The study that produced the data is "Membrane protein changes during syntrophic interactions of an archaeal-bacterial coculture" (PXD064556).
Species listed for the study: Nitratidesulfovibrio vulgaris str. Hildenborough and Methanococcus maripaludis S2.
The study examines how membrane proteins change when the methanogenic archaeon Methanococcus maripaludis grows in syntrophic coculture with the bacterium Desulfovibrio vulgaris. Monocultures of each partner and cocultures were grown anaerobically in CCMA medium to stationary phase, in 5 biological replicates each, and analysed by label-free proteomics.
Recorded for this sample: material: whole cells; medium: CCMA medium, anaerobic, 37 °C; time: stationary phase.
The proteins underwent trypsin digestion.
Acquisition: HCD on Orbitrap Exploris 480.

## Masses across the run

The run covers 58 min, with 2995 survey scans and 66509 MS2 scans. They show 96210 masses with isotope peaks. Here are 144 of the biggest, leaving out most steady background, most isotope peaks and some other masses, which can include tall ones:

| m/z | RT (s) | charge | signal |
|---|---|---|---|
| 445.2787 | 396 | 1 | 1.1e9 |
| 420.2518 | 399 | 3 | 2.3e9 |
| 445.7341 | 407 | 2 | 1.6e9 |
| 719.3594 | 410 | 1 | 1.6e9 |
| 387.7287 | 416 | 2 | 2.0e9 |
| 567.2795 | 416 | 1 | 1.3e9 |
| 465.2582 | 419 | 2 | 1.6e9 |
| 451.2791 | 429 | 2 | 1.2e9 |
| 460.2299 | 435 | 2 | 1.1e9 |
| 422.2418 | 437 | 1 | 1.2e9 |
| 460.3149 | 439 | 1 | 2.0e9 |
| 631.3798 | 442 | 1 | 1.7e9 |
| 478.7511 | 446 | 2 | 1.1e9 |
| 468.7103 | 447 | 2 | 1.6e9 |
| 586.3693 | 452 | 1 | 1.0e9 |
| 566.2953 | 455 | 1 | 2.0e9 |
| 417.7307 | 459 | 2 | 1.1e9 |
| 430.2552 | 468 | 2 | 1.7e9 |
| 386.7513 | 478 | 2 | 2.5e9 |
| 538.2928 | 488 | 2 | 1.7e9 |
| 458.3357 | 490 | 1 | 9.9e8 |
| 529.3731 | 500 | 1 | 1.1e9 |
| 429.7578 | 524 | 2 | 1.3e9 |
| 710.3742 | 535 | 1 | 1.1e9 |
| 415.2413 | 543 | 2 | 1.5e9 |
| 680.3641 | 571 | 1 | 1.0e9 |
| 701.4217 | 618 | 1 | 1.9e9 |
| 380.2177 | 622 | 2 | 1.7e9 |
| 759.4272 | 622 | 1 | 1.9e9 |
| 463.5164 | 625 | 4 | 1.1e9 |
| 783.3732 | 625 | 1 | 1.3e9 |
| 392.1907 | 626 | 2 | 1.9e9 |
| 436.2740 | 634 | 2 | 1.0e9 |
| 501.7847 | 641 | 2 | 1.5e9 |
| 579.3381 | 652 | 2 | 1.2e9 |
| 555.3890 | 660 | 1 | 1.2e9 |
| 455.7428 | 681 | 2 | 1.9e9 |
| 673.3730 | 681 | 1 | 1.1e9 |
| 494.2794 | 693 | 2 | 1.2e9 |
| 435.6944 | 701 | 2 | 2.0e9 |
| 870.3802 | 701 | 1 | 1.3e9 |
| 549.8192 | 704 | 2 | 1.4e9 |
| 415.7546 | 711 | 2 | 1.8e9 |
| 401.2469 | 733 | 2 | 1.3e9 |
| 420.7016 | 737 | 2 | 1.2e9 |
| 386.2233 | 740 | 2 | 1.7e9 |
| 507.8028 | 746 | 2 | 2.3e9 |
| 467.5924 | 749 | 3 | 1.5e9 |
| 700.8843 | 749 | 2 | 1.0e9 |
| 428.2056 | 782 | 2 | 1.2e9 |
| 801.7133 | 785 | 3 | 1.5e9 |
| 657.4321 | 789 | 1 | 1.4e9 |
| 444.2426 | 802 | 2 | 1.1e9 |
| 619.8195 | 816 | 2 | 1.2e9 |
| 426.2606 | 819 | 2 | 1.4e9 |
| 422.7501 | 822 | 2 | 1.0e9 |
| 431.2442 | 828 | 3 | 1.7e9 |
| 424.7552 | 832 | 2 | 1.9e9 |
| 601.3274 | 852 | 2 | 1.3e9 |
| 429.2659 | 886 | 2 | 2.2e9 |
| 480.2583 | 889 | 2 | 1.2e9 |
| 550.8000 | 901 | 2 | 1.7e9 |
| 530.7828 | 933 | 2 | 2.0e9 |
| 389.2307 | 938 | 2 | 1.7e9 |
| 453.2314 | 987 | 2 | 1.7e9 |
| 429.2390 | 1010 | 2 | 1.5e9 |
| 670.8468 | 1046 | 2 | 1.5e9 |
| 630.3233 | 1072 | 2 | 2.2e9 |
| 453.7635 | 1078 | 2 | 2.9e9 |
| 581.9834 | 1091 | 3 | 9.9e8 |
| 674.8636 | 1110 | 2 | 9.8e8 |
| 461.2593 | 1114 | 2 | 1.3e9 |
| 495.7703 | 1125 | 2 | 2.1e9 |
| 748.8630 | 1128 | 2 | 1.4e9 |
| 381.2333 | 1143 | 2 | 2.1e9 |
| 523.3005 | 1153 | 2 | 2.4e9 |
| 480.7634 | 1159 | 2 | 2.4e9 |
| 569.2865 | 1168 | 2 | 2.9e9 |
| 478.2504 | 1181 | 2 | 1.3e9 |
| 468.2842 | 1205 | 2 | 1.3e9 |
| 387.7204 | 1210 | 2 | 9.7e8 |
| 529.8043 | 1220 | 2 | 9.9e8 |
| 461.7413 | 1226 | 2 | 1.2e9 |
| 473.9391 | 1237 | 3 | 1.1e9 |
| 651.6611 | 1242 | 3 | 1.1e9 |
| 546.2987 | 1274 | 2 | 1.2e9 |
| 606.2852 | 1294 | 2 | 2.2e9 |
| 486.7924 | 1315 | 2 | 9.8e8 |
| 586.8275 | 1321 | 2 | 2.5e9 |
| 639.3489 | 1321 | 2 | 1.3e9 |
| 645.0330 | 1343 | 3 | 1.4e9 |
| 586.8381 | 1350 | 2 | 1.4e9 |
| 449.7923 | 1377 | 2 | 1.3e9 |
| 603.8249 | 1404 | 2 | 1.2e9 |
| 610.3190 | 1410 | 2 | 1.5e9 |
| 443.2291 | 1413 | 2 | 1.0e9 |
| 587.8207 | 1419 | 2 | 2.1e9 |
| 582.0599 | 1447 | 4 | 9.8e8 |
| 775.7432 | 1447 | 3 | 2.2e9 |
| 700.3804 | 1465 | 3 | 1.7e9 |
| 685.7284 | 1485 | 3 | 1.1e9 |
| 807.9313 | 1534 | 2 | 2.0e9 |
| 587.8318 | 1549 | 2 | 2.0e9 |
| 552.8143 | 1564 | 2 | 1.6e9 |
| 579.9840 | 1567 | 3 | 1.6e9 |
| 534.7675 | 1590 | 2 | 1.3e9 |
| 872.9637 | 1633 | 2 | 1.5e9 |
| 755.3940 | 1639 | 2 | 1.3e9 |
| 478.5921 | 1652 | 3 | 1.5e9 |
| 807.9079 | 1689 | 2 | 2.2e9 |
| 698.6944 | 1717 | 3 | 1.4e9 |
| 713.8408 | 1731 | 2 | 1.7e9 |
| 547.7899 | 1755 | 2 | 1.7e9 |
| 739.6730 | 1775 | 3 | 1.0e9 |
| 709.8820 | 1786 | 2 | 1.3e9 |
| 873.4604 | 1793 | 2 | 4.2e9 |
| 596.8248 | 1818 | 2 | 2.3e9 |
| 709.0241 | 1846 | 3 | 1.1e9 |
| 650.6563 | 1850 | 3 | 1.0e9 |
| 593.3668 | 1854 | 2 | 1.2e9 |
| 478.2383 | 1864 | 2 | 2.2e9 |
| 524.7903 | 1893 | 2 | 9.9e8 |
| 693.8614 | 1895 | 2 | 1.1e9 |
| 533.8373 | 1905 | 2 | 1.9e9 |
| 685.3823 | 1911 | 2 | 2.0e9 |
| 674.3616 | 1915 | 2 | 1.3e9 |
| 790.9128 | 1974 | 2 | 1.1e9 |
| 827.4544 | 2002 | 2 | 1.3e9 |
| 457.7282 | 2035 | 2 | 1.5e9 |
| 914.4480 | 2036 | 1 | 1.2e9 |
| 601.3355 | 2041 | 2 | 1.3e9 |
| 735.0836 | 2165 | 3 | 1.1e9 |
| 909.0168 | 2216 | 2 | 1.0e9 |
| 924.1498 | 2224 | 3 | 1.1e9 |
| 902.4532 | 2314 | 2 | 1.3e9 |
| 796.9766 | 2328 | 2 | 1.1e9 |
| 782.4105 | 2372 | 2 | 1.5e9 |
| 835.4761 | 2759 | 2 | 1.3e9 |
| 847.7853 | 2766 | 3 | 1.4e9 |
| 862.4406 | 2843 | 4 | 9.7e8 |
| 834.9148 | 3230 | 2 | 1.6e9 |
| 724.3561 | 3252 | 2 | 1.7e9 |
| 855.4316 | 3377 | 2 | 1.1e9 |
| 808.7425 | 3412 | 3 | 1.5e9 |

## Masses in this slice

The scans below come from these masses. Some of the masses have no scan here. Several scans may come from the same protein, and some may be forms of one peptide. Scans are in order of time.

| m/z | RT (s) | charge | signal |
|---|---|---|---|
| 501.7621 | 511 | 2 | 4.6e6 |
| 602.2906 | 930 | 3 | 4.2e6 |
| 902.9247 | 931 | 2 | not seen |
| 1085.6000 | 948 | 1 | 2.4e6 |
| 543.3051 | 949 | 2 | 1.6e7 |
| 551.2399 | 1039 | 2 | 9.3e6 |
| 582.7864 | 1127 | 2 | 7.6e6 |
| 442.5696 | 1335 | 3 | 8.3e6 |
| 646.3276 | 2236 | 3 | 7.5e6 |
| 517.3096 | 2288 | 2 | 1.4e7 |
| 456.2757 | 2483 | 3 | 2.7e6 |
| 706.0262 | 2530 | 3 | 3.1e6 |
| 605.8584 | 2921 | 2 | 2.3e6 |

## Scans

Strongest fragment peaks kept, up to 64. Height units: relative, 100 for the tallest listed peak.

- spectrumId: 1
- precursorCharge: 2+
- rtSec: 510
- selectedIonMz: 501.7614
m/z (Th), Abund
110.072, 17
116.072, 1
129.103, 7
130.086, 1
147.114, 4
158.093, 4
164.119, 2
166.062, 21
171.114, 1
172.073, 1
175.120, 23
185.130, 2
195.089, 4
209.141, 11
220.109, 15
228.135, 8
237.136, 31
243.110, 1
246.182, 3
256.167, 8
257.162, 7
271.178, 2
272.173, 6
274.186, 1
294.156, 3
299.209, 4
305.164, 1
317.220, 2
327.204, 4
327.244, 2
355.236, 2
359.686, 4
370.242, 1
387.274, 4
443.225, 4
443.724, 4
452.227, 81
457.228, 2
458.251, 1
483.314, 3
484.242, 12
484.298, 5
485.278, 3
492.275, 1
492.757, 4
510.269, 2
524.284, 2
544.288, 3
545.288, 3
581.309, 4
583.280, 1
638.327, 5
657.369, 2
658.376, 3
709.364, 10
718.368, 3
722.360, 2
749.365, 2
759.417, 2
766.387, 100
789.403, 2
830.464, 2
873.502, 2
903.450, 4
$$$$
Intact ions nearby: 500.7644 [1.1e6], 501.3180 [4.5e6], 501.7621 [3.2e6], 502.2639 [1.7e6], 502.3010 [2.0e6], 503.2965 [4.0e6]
Best candidate: VHGANTTFR 0.99
Identified fragments: {"y_1 +R": 175.120, "y_4 +TTF": 524.284, "y_5 +N": 638.327, "y_6 +A": 709.364, "y_7 +G": 766.387, "y_8 +H": 903.450, "y_8^2+": 452.227, "b_2 +VH": 237.136, "b_3 +G": 294.156, "y_1-NH3": 158.093, "y_2-NH3": 305.164, "y_7-NH3": 749.365, "y_8-H2O^2+": 443.225, "a_2": 209.141, "p-H2O^2+": 492.757, "HG internal": 195.089, "GAN internal": 243.110, "H immonium": 110.072}

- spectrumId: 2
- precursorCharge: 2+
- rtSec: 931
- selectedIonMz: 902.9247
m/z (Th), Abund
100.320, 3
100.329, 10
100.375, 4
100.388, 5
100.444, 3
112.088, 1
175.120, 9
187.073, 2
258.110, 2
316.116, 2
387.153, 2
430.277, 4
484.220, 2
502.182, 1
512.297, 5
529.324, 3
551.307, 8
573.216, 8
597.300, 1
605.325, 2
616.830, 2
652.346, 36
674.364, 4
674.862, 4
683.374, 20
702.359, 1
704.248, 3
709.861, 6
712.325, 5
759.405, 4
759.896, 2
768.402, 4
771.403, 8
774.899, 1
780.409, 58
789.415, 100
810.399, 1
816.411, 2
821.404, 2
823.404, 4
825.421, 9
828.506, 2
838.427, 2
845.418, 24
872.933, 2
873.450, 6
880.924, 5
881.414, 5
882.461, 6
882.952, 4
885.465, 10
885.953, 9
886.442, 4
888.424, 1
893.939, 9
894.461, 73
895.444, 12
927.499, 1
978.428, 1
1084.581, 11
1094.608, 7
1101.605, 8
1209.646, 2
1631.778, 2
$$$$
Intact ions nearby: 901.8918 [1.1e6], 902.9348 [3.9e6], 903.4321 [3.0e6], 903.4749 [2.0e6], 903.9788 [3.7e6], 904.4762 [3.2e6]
Best candidate: DAAEDAMPSSTTVPTRR 0.90
Identified fragments: {"y_1 +R": 175.120, "y_4 +PTR": 529.324, "y_10": 1101.605, "y_10^2+": 551.307, "y_11^2+ +M": 616.830, "y_12^2+ +A": 652.346, "y_13^2+ +D": 709.861, "y_16^2+ +AAE": 845.418, "b_2 +DA": 187.073, "b_3 +A": 258.110, "b_4 +E": 387.153, "b_5 +D": 502.182, "b_6 +A": 573.216, "y_4-NH3": 512.297, "y_10-NH3": 1084.581, "AED internal": 316.116, "R-NH3 immonium": 112.088}
Another precursor seems to contribute: LDPDRDHERLEAAIR [z=2] - y_4 430.277, b_5 597.300, b_6 712.325, y_7 828.506, b_8 978.428, y_9 1094.608, y_10 1209.646

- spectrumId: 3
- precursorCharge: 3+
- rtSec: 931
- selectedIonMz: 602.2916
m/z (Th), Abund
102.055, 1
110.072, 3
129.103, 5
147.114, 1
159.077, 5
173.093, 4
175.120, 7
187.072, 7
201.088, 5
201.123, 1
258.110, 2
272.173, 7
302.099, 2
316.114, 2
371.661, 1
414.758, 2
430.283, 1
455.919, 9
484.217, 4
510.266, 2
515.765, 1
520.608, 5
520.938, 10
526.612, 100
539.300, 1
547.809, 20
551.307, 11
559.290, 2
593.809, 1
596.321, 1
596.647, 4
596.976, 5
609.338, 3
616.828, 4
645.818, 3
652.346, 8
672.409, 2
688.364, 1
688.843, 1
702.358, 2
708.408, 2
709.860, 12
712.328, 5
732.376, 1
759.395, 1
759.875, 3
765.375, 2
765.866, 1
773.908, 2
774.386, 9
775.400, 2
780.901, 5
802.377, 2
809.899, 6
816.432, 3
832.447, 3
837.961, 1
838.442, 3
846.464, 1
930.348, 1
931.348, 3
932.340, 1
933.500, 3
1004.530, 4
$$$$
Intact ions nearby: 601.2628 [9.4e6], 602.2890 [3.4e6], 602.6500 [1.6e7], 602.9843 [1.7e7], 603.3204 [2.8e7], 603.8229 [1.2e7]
The same neutral mass as scan 2, in a different charge state and at about the same time. Shared peaks include scan 2's b_2, b_3, y_1, y_10^2+, y_11^2+, y_12^2+ and y_13^2+.
Best candidate: DAAEDAMPSSTTVPTRR 0.99
Identified fragments: {"y_1 +R": 175.120, "y_10^2+": 551.307, "y_11^2+ +M": 616.828, "y_12^2+ +A": 652.346, "y_13^2+ +D": 709.860, "y_14^2+ +E": 774.386, "y_15^2+ +A": 809.899, "b_2 +DA": 187.072, "b_3 +A": 258.110, "y_14-H2O^2+": 765.375, "y_14-NH3^2+": 765.866, "a_2": 159.077, "AED internal": 316.114, "E immonium": 102.055}

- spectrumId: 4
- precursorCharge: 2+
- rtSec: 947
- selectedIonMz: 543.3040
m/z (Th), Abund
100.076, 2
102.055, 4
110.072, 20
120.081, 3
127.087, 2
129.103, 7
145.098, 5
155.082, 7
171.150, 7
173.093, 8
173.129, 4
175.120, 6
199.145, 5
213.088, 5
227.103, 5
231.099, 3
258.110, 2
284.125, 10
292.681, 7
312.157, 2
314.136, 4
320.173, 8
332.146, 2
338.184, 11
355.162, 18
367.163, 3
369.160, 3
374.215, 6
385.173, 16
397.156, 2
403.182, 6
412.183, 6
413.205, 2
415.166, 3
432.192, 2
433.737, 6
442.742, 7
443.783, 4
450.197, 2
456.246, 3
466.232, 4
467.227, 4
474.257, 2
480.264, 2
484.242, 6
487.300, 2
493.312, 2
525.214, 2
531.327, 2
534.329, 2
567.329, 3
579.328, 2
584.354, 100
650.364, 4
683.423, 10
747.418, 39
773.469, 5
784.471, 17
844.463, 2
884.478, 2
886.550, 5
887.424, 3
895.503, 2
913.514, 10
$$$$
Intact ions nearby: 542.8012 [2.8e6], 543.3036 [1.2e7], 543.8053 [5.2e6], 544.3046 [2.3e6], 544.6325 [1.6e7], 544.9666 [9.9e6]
Best candidate: ATETVPLGAAR 0.99
Identified fragments: {"y_1 +R": 175.120, "y_4 +GAA": 374.215, "y_5 +L": 487.300, "y_6 +P": 584.354, "y_6^2+": 292.681, "y_7 +V": 683.423, "y_8 +T": 784.471, "y_9 +E": 913.514, "b_2 +AT": 173.093, "b_4 +ET": 403.182, "y_6-NH3": 567.329, "y_9-H2O": 895.503, "b_2-H2O": 155.082, "b_3-H2O": 284.125, "b_4-H2O": 385.173, "b_5-H2O": 484.242, "a_2": 145.098, "TE-H2O internal": 213.088, "TE internal": 231.099, "TET-H2O internal": 314.136, "TET internal": 332.146, "E immonium": 102.055}

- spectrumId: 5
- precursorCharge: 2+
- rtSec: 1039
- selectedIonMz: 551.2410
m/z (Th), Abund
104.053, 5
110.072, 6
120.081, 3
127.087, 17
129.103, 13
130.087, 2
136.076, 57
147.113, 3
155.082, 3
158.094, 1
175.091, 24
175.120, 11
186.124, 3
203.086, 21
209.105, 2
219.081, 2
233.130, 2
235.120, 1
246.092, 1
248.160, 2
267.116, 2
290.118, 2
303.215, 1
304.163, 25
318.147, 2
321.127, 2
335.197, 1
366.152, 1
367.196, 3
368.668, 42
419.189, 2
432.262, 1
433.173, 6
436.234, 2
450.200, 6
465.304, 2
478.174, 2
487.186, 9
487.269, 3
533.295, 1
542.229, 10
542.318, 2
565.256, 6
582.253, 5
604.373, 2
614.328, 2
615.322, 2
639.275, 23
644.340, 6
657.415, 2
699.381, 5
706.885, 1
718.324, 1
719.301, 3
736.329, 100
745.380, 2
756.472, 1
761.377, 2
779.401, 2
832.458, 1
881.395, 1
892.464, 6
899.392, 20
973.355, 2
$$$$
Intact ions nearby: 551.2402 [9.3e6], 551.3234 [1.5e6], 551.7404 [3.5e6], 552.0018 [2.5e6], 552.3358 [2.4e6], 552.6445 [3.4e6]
Best candidate: AMYPGYDER 0.99
Identified fragments: {"y_1 +R": 175.120, "y_2 +E": 304.163, "y_3 +D": 419.189, "y_4 +Y": 582.253, "y_5 +G": 639.275, "y_6 +P": 736.329, "y_6^2+": 368.668, "y_7 +Y": 899.392, "y_7^2+": 450.200, "b_2 +AM": 203.086, "b_3 +Y": 366.152, "y_1-NH3": 158.094, "y_6-H2O": 718.324, "y_6-NH3": 719.301, "a_2": 175.091, "p-H2O^2+": 542.229, "PG-CO internal": 127.087, "PG internal": 155.082, "YPG internal": 318.147, "PGYD internal": 433.173, "M immonium": 104.053, "Y immonium": 136.076}

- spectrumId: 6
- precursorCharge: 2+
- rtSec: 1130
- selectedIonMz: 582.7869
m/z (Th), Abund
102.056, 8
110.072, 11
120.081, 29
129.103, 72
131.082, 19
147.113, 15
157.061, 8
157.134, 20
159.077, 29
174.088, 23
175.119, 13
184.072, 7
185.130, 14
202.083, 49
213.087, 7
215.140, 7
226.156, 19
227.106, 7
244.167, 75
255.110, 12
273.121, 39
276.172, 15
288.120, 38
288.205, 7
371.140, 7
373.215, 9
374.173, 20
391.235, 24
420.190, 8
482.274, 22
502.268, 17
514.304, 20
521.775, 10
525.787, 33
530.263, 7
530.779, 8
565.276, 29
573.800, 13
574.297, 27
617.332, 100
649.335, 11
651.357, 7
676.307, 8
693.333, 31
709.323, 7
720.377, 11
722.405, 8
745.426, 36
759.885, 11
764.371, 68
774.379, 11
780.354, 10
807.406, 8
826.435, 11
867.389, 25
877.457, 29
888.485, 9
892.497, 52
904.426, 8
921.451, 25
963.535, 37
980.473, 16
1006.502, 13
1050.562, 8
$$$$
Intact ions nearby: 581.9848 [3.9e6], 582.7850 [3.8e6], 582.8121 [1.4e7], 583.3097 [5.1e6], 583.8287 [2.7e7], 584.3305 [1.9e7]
Best candidate: SAEIAQGFGER 0.99
Identified fragments: {"y_1 +R": 175.119, "y_5": 565.276, "y_6 +Q": 693.333, "y_7 +A": 764.371, "y_8 +I": 877.457, "y_9 +E": 1006.502, "b_2 +SA": 159.077, "b_3 +E": 288.120, "y_6-NH3": 676.307, "y_7-NH3^2+": 374.173, "y_10-H2O^2+": 530.263, "a_2": 131.082, "E immonium": 102.056, "F immonium": 120.081}
Another precursor seems to contribute: NSAFKPEFPK [z=2] - y_1 147.113, b_2 202.083, y_2 244.167, b_3 273.121, y_3 391.235, b_4 420.190, y_5 617.332, y_6 745.426, b_7 774.379, y_7 892.497, b_8 921.451, y_8 963.535, y_9 1050.562

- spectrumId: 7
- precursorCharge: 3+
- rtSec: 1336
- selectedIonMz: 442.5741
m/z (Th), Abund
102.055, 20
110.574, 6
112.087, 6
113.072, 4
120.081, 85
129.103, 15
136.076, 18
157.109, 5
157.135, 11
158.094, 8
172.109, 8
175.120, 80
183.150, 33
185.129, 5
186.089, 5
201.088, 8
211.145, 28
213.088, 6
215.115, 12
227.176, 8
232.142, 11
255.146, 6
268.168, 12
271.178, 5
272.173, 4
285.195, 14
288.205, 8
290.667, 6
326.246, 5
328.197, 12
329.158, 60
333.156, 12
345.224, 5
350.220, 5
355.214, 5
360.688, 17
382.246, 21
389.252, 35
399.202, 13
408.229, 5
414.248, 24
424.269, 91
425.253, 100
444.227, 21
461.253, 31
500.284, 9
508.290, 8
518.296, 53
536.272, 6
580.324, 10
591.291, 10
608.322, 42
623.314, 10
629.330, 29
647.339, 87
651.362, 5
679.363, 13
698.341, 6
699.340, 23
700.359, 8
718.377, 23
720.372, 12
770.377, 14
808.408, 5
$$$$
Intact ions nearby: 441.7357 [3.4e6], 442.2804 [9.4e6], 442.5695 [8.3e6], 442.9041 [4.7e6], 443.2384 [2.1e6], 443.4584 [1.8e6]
Best candidate: KFGQFAEETLR 0.90
Identified fragments: {"y_1 +R": 175.120, "y_2 +L": 288.205, "y_3 +T": 389.252, "y_4 +E": 518.296, "y_5 +E": 647.339, "y_6 +A": 718.377, "b_4": 461.253, "b_5 +F": 608.322, "b_6 +A": 679.363, "b_7 +E": 808.408, "y_1-H2O": 157.109, "y_1-NH3": 158.094, "y_2-NH3": 271.178, "y_4-H2O": 500.284, "y_5-H2O": 629.330, "y_6-H2O": 700.359, "b_4-NH3": 444.227, "b_5-NH3": 591.291, "a_5": 580.324, "a_6": 651.362, "GQ internal": 186.089, "AE internal": 201.088, "FGQ internal": 333.156, "E immonium": 102.055, "R-NH3 immonium": 112.087, "F immonium": 120.081}

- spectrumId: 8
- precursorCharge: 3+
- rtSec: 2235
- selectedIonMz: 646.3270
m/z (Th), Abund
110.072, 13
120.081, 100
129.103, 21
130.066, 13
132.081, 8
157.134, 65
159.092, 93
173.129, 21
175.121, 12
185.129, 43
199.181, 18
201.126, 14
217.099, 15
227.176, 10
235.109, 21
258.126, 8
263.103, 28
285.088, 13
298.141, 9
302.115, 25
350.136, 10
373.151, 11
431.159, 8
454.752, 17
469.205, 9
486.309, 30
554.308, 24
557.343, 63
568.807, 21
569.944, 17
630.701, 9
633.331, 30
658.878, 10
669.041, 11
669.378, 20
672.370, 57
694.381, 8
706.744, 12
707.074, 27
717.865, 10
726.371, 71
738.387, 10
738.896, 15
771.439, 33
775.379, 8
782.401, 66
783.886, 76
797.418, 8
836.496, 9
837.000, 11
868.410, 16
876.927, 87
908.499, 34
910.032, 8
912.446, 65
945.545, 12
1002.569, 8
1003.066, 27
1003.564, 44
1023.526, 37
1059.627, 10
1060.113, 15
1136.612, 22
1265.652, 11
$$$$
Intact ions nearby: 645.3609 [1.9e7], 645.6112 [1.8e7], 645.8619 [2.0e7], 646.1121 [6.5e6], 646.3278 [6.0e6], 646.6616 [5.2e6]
Best candidate: IAWDWELDHVDAPLTR 0.99
Identified fragments: {"y_1 +R": 175.121, "y_4 +PLT": 486.309, "y_5 +A": 557.343, "y_6 +D": 672.370, "y_7 +V": 771.439, "y_8 +H": 908.499, "y_8^2+": 454.752, "y_9 +D": 1023.526, "y_10 +L": 1136.612, "y_10^2+": 568.807, "y_11 +E": 1265.652, "y_11^2+": 633.331, "y_12^2+ +W": 726.371, "y_13^2+ +D": 783.886, "y_14^2+ +W": 876.927, "y_15^2+ +A": 912.446, "b_2 +IA": 185.129, "y_14-NH3^2+": 868.410, "a_2": 157.134, "AW internal": 258.126, "WD internal": 302.115, "AWD internal": 373.151, "DWE internal": 431.159, "H immonium": 110.072, "W immonium": 159.092}

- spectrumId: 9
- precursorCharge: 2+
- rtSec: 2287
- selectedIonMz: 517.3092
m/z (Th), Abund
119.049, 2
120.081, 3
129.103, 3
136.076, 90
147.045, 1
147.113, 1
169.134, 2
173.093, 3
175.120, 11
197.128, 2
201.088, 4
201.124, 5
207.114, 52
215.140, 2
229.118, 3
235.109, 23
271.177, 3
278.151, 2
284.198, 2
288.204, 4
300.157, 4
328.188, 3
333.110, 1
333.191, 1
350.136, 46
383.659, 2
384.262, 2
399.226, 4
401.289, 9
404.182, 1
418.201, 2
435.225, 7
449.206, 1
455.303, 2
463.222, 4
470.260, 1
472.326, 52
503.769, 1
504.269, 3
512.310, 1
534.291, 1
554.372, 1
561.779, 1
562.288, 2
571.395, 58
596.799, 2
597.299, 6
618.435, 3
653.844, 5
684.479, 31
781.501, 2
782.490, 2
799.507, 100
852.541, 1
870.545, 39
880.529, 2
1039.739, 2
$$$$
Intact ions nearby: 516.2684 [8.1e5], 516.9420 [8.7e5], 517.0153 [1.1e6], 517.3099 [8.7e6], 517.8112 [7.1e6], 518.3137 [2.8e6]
Best candidate: YADLVALLR 0.99
Identified fragments: {"y_1 +R": 175.120, "y_2 +L": 288.204, "y_3 +L": 401.289, "y_4 +A": 472.326, "y_5 +V": 571.395, "y_6 +L": 684.479, "y_7 +D": 799.507, "y_8 +A": 870.545, "b_2 +YA": 235.109, "b_3 +D": 350.136, "b_4 +L": 463.222, "b_5 +V": 562.288, "y_2-NH3": 271.177, "y_3-NH3": 384.262, "y_4-NH3": 455.303, "y_5-NH3": 554.372, "y_7-H2O": 781.501, "y_8-H2O": 852.541, "a_2": 207.114, "a_4": 435.225, "a_5": 534.291, "DL-CO internal": 201.124, "DL internal": 229.118, "LVA internal": 284.198, "ADL internal": 300.157, "DLV internal": 328.188, "ADLV internal": 399.226, "Y immonium": 136.076}

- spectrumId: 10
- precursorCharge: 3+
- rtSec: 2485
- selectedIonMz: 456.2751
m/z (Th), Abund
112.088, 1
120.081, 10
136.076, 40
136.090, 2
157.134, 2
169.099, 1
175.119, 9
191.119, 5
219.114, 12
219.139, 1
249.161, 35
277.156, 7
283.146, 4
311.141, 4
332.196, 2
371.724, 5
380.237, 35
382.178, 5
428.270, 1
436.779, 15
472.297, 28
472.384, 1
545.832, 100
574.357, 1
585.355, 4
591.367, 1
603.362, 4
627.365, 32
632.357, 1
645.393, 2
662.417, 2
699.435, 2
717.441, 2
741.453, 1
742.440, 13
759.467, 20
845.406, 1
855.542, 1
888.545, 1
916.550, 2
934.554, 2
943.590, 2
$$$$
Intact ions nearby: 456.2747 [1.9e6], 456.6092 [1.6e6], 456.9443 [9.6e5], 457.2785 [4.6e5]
Best candidate: LYFALPAFLRR 0.99
Identified fragments: {"y_1 +R": 175.119, "y_5": 662.417, "y_6 +P": 759.467, "y_6^2+": 380.237, "y_7^2+ +L": 436.779, "y_8 +A": 943.590, "y_8^2+": 472.297, "y_9^2+ +F": 545.832, "y_10^2+ +Y": 627.365, "b_2 +LY": 277.156, "y_5-NH3": 645.393, "y_6-NH3": 742.440, "y_6-NH3^2+": 371.724, "y_7-NH3^2+": 428.270, "a_2": 249.161, "PA internal": 169.099, "FA-CO internal": 191.119, "FA internal": 219.114, "YF-CO internal": 283.146, "YF internal": 311.141, "FAL internal": 332.196, "YFA internal": 382.178, "PAFLR internal": 585.355, "R-NH3 immonium": 112.088, "F immonium": 120.081, "Y immonium": 136.076}

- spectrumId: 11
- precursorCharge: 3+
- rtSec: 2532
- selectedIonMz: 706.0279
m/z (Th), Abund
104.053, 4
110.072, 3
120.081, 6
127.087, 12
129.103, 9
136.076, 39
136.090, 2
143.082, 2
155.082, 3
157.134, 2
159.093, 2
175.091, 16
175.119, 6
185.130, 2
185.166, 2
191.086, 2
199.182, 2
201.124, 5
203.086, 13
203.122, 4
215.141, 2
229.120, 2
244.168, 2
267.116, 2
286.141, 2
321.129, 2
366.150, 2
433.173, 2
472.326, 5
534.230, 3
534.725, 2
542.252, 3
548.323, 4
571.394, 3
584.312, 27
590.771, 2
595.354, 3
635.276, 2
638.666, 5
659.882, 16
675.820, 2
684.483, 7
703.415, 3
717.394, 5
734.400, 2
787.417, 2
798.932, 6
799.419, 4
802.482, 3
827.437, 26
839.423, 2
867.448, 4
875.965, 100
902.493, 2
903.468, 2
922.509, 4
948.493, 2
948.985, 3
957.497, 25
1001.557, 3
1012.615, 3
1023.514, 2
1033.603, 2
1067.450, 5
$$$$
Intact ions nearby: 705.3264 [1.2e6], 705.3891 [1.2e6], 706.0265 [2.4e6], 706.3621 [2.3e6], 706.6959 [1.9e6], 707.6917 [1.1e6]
Against scan 5, this peptide measures about 1014.59 Da heavier. Shared peaks include scan 5's b_2, b_3 and y_1. Shifted by that mass, divided by the ion's charge: that scan's y_6^2+ to 875.965 (y_15^2+ here), y_7^2+ to 957.497 (y_16^2+ here).
Best candidate: AMYPGYDERYADLVALLR 0.99
Identified fragments: {"y_1 +R": 175.119, "y_4 +ALL": 472.326, "y_5 +V": 571.394, "y_6 +L": 684.483, "y_9 +YAD": 1033.603, "y_10^2+ +R": 595.354, "y_11^2+ +E": 659.882, "y_12^2+ +D": 717.394, "y_13^2+ +Y": 798.932, "y_14^2+ +G": 827.437, "y_15^2+ +P": 875.965, "y_15^3+": 584.312, "y_16^2+ +Y": 957.497, "y_16^3+": 638.666, "b_2 +AM": 203.086, "b_3 +Y": 366.150, "y_15-NH3^2+": 867.448, "y_16-H2O^2+": 948.493, "y_16-NH3^2+": 948.985, "a_2": 175.091, "PG-CO internal": 127.087, "PG internal": 155.082, "AL-CO internal": 157.134, "AL internal": 185.130, "DL-CO internal": 201.124, "DL internal": 229.120, "PGYD internal": 433.173, "M immonium": 104.053, "Y immonium": 136.076}

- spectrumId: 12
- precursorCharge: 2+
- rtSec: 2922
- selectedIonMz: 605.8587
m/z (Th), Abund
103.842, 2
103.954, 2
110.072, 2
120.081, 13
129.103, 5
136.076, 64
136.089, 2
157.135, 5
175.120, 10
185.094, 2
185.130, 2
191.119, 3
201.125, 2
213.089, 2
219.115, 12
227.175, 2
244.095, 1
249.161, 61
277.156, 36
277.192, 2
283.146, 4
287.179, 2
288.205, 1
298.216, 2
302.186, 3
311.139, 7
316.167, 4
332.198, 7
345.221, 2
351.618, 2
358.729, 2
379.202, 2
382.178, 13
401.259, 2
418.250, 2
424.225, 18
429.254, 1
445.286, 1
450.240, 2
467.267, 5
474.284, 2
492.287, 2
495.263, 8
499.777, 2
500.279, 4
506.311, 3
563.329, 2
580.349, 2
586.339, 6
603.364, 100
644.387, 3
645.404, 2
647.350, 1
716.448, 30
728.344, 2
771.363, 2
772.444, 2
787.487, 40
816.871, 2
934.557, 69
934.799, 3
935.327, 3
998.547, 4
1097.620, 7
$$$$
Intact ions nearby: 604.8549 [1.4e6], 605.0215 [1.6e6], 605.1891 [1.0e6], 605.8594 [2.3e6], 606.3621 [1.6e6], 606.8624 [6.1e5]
Against scan 10, this peptide measures about 156.10 Da lighter. Recurring here: scan 10's b_2 and y_1. Shifted by that mass, divided by the ion's charge: that scan's y_5 to 506.311 (y_4 here), y_6 to 603.364 (y_5 here), y_6^2+ to 302.186 (y_5^2+ here), y_7^2+ to 358.729 (y_6^2+ here), y_8 to 787.487 (y_7 here).
Best candidate: LYFALPAFLR 0.99
Identified fragments: {"y_1 +R": 175.120, "y_2 +L": 288.205, "y_4 +AF": 506.311, "y_5 +P": 603.364, "y_5^2+": 302.186, "y_6 +L": 716.448, "y_6^2+": 358.729, "y_7 +A": 787.487, "y_8 +F": 934.557, "y_9 +Y": 1097.620, "b_2 +LY": 277.156, "b_3 +F": 424.225, "b_4 +A": 495.263, "y_3-NH3": 418.250, "y_5-NH3": 586.339, "a_2": 249.161, "a_4": 467.267, "AL-CO internal": 157.135, "AL internal": 185.130, "FA-CO internal": 191.119, "FA internal": 219.115, "YF-CO internal": 283.146, "YF internal": 311.139, "PAF internal": 316.167, "FAL internal": 332.198, "YFA internal": 382.178, "FALP internal": 429.254, "F immonium": 120.081, "Y immonium": 136.076}

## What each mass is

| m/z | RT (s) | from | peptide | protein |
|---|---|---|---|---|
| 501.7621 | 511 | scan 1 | VHGANTTFR | Glycosyl transferase, family 2 (A0A0H3ADE0) |
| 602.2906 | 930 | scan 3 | DAAEDAMPSSTTVPTRR | Glycosyl transferase, family 2 (A0A0H3ADE0) |
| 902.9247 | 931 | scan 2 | DAAEDAMPSSTTVPTRR | Glycosyl transferase, family 2 (A0A0H3ADE0) |
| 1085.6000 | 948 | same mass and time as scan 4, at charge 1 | ATETVPLGAAR | Glycosyl transferase, family 2 (A0A0H3ADE0) |
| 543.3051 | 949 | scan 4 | ATETVPLGAAR | Glycosyl transferase, family 2 (A0A0H3ADE0) |
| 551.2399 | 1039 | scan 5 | AMYPGYDER | Glycosyl transferase, family 2 (A0A0H3ADE0) |
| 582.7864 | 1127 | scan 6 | SAEIAQGFGER | Glycosyl transferase, family 2 (A0A0H3ADE0) |
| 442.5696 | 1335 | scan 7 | KFGQFAEETLR | Glycosyl transferase, family 2 (A0A0H3ADE0) |
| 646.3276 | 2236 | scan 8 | IAWDWELDHVDAPLTR | Glycosyl transferase, family 2 (A0A0H3ADE0) |
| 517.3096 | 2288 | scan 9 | YADLVALLR | Glycosyl transferase, family 2 (A0A0H3ADE0) |
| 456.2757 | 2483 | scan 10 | LYFALPAFLRR | Glycosyl transferase, family 2 (A0A0H3ADE0) |
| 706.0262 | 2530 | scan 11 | AMYPGYDERYADLVALLR | Glycosyl transferase, family 2 (A0A0H3ADE0) |
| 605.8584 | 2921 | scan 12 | LYFALPAFLR | Glycosyl transferase, family 2 (A0A0H3ADE0) |

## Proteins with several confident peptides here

- Scans 1, 2, 3, 4, 5, 6, 7, 8, 9, 10, 11 and 12: 11 peptides of Glycosyl transferase, family 2 (Dvul_2885, A0A0H3ADE0, Nitratidesulfovibrio vulgaris). These scans cover residues 6-22, 81-91, 97-107, 221-236, 239-258, 265-282 and 335-345 of its 345 residues.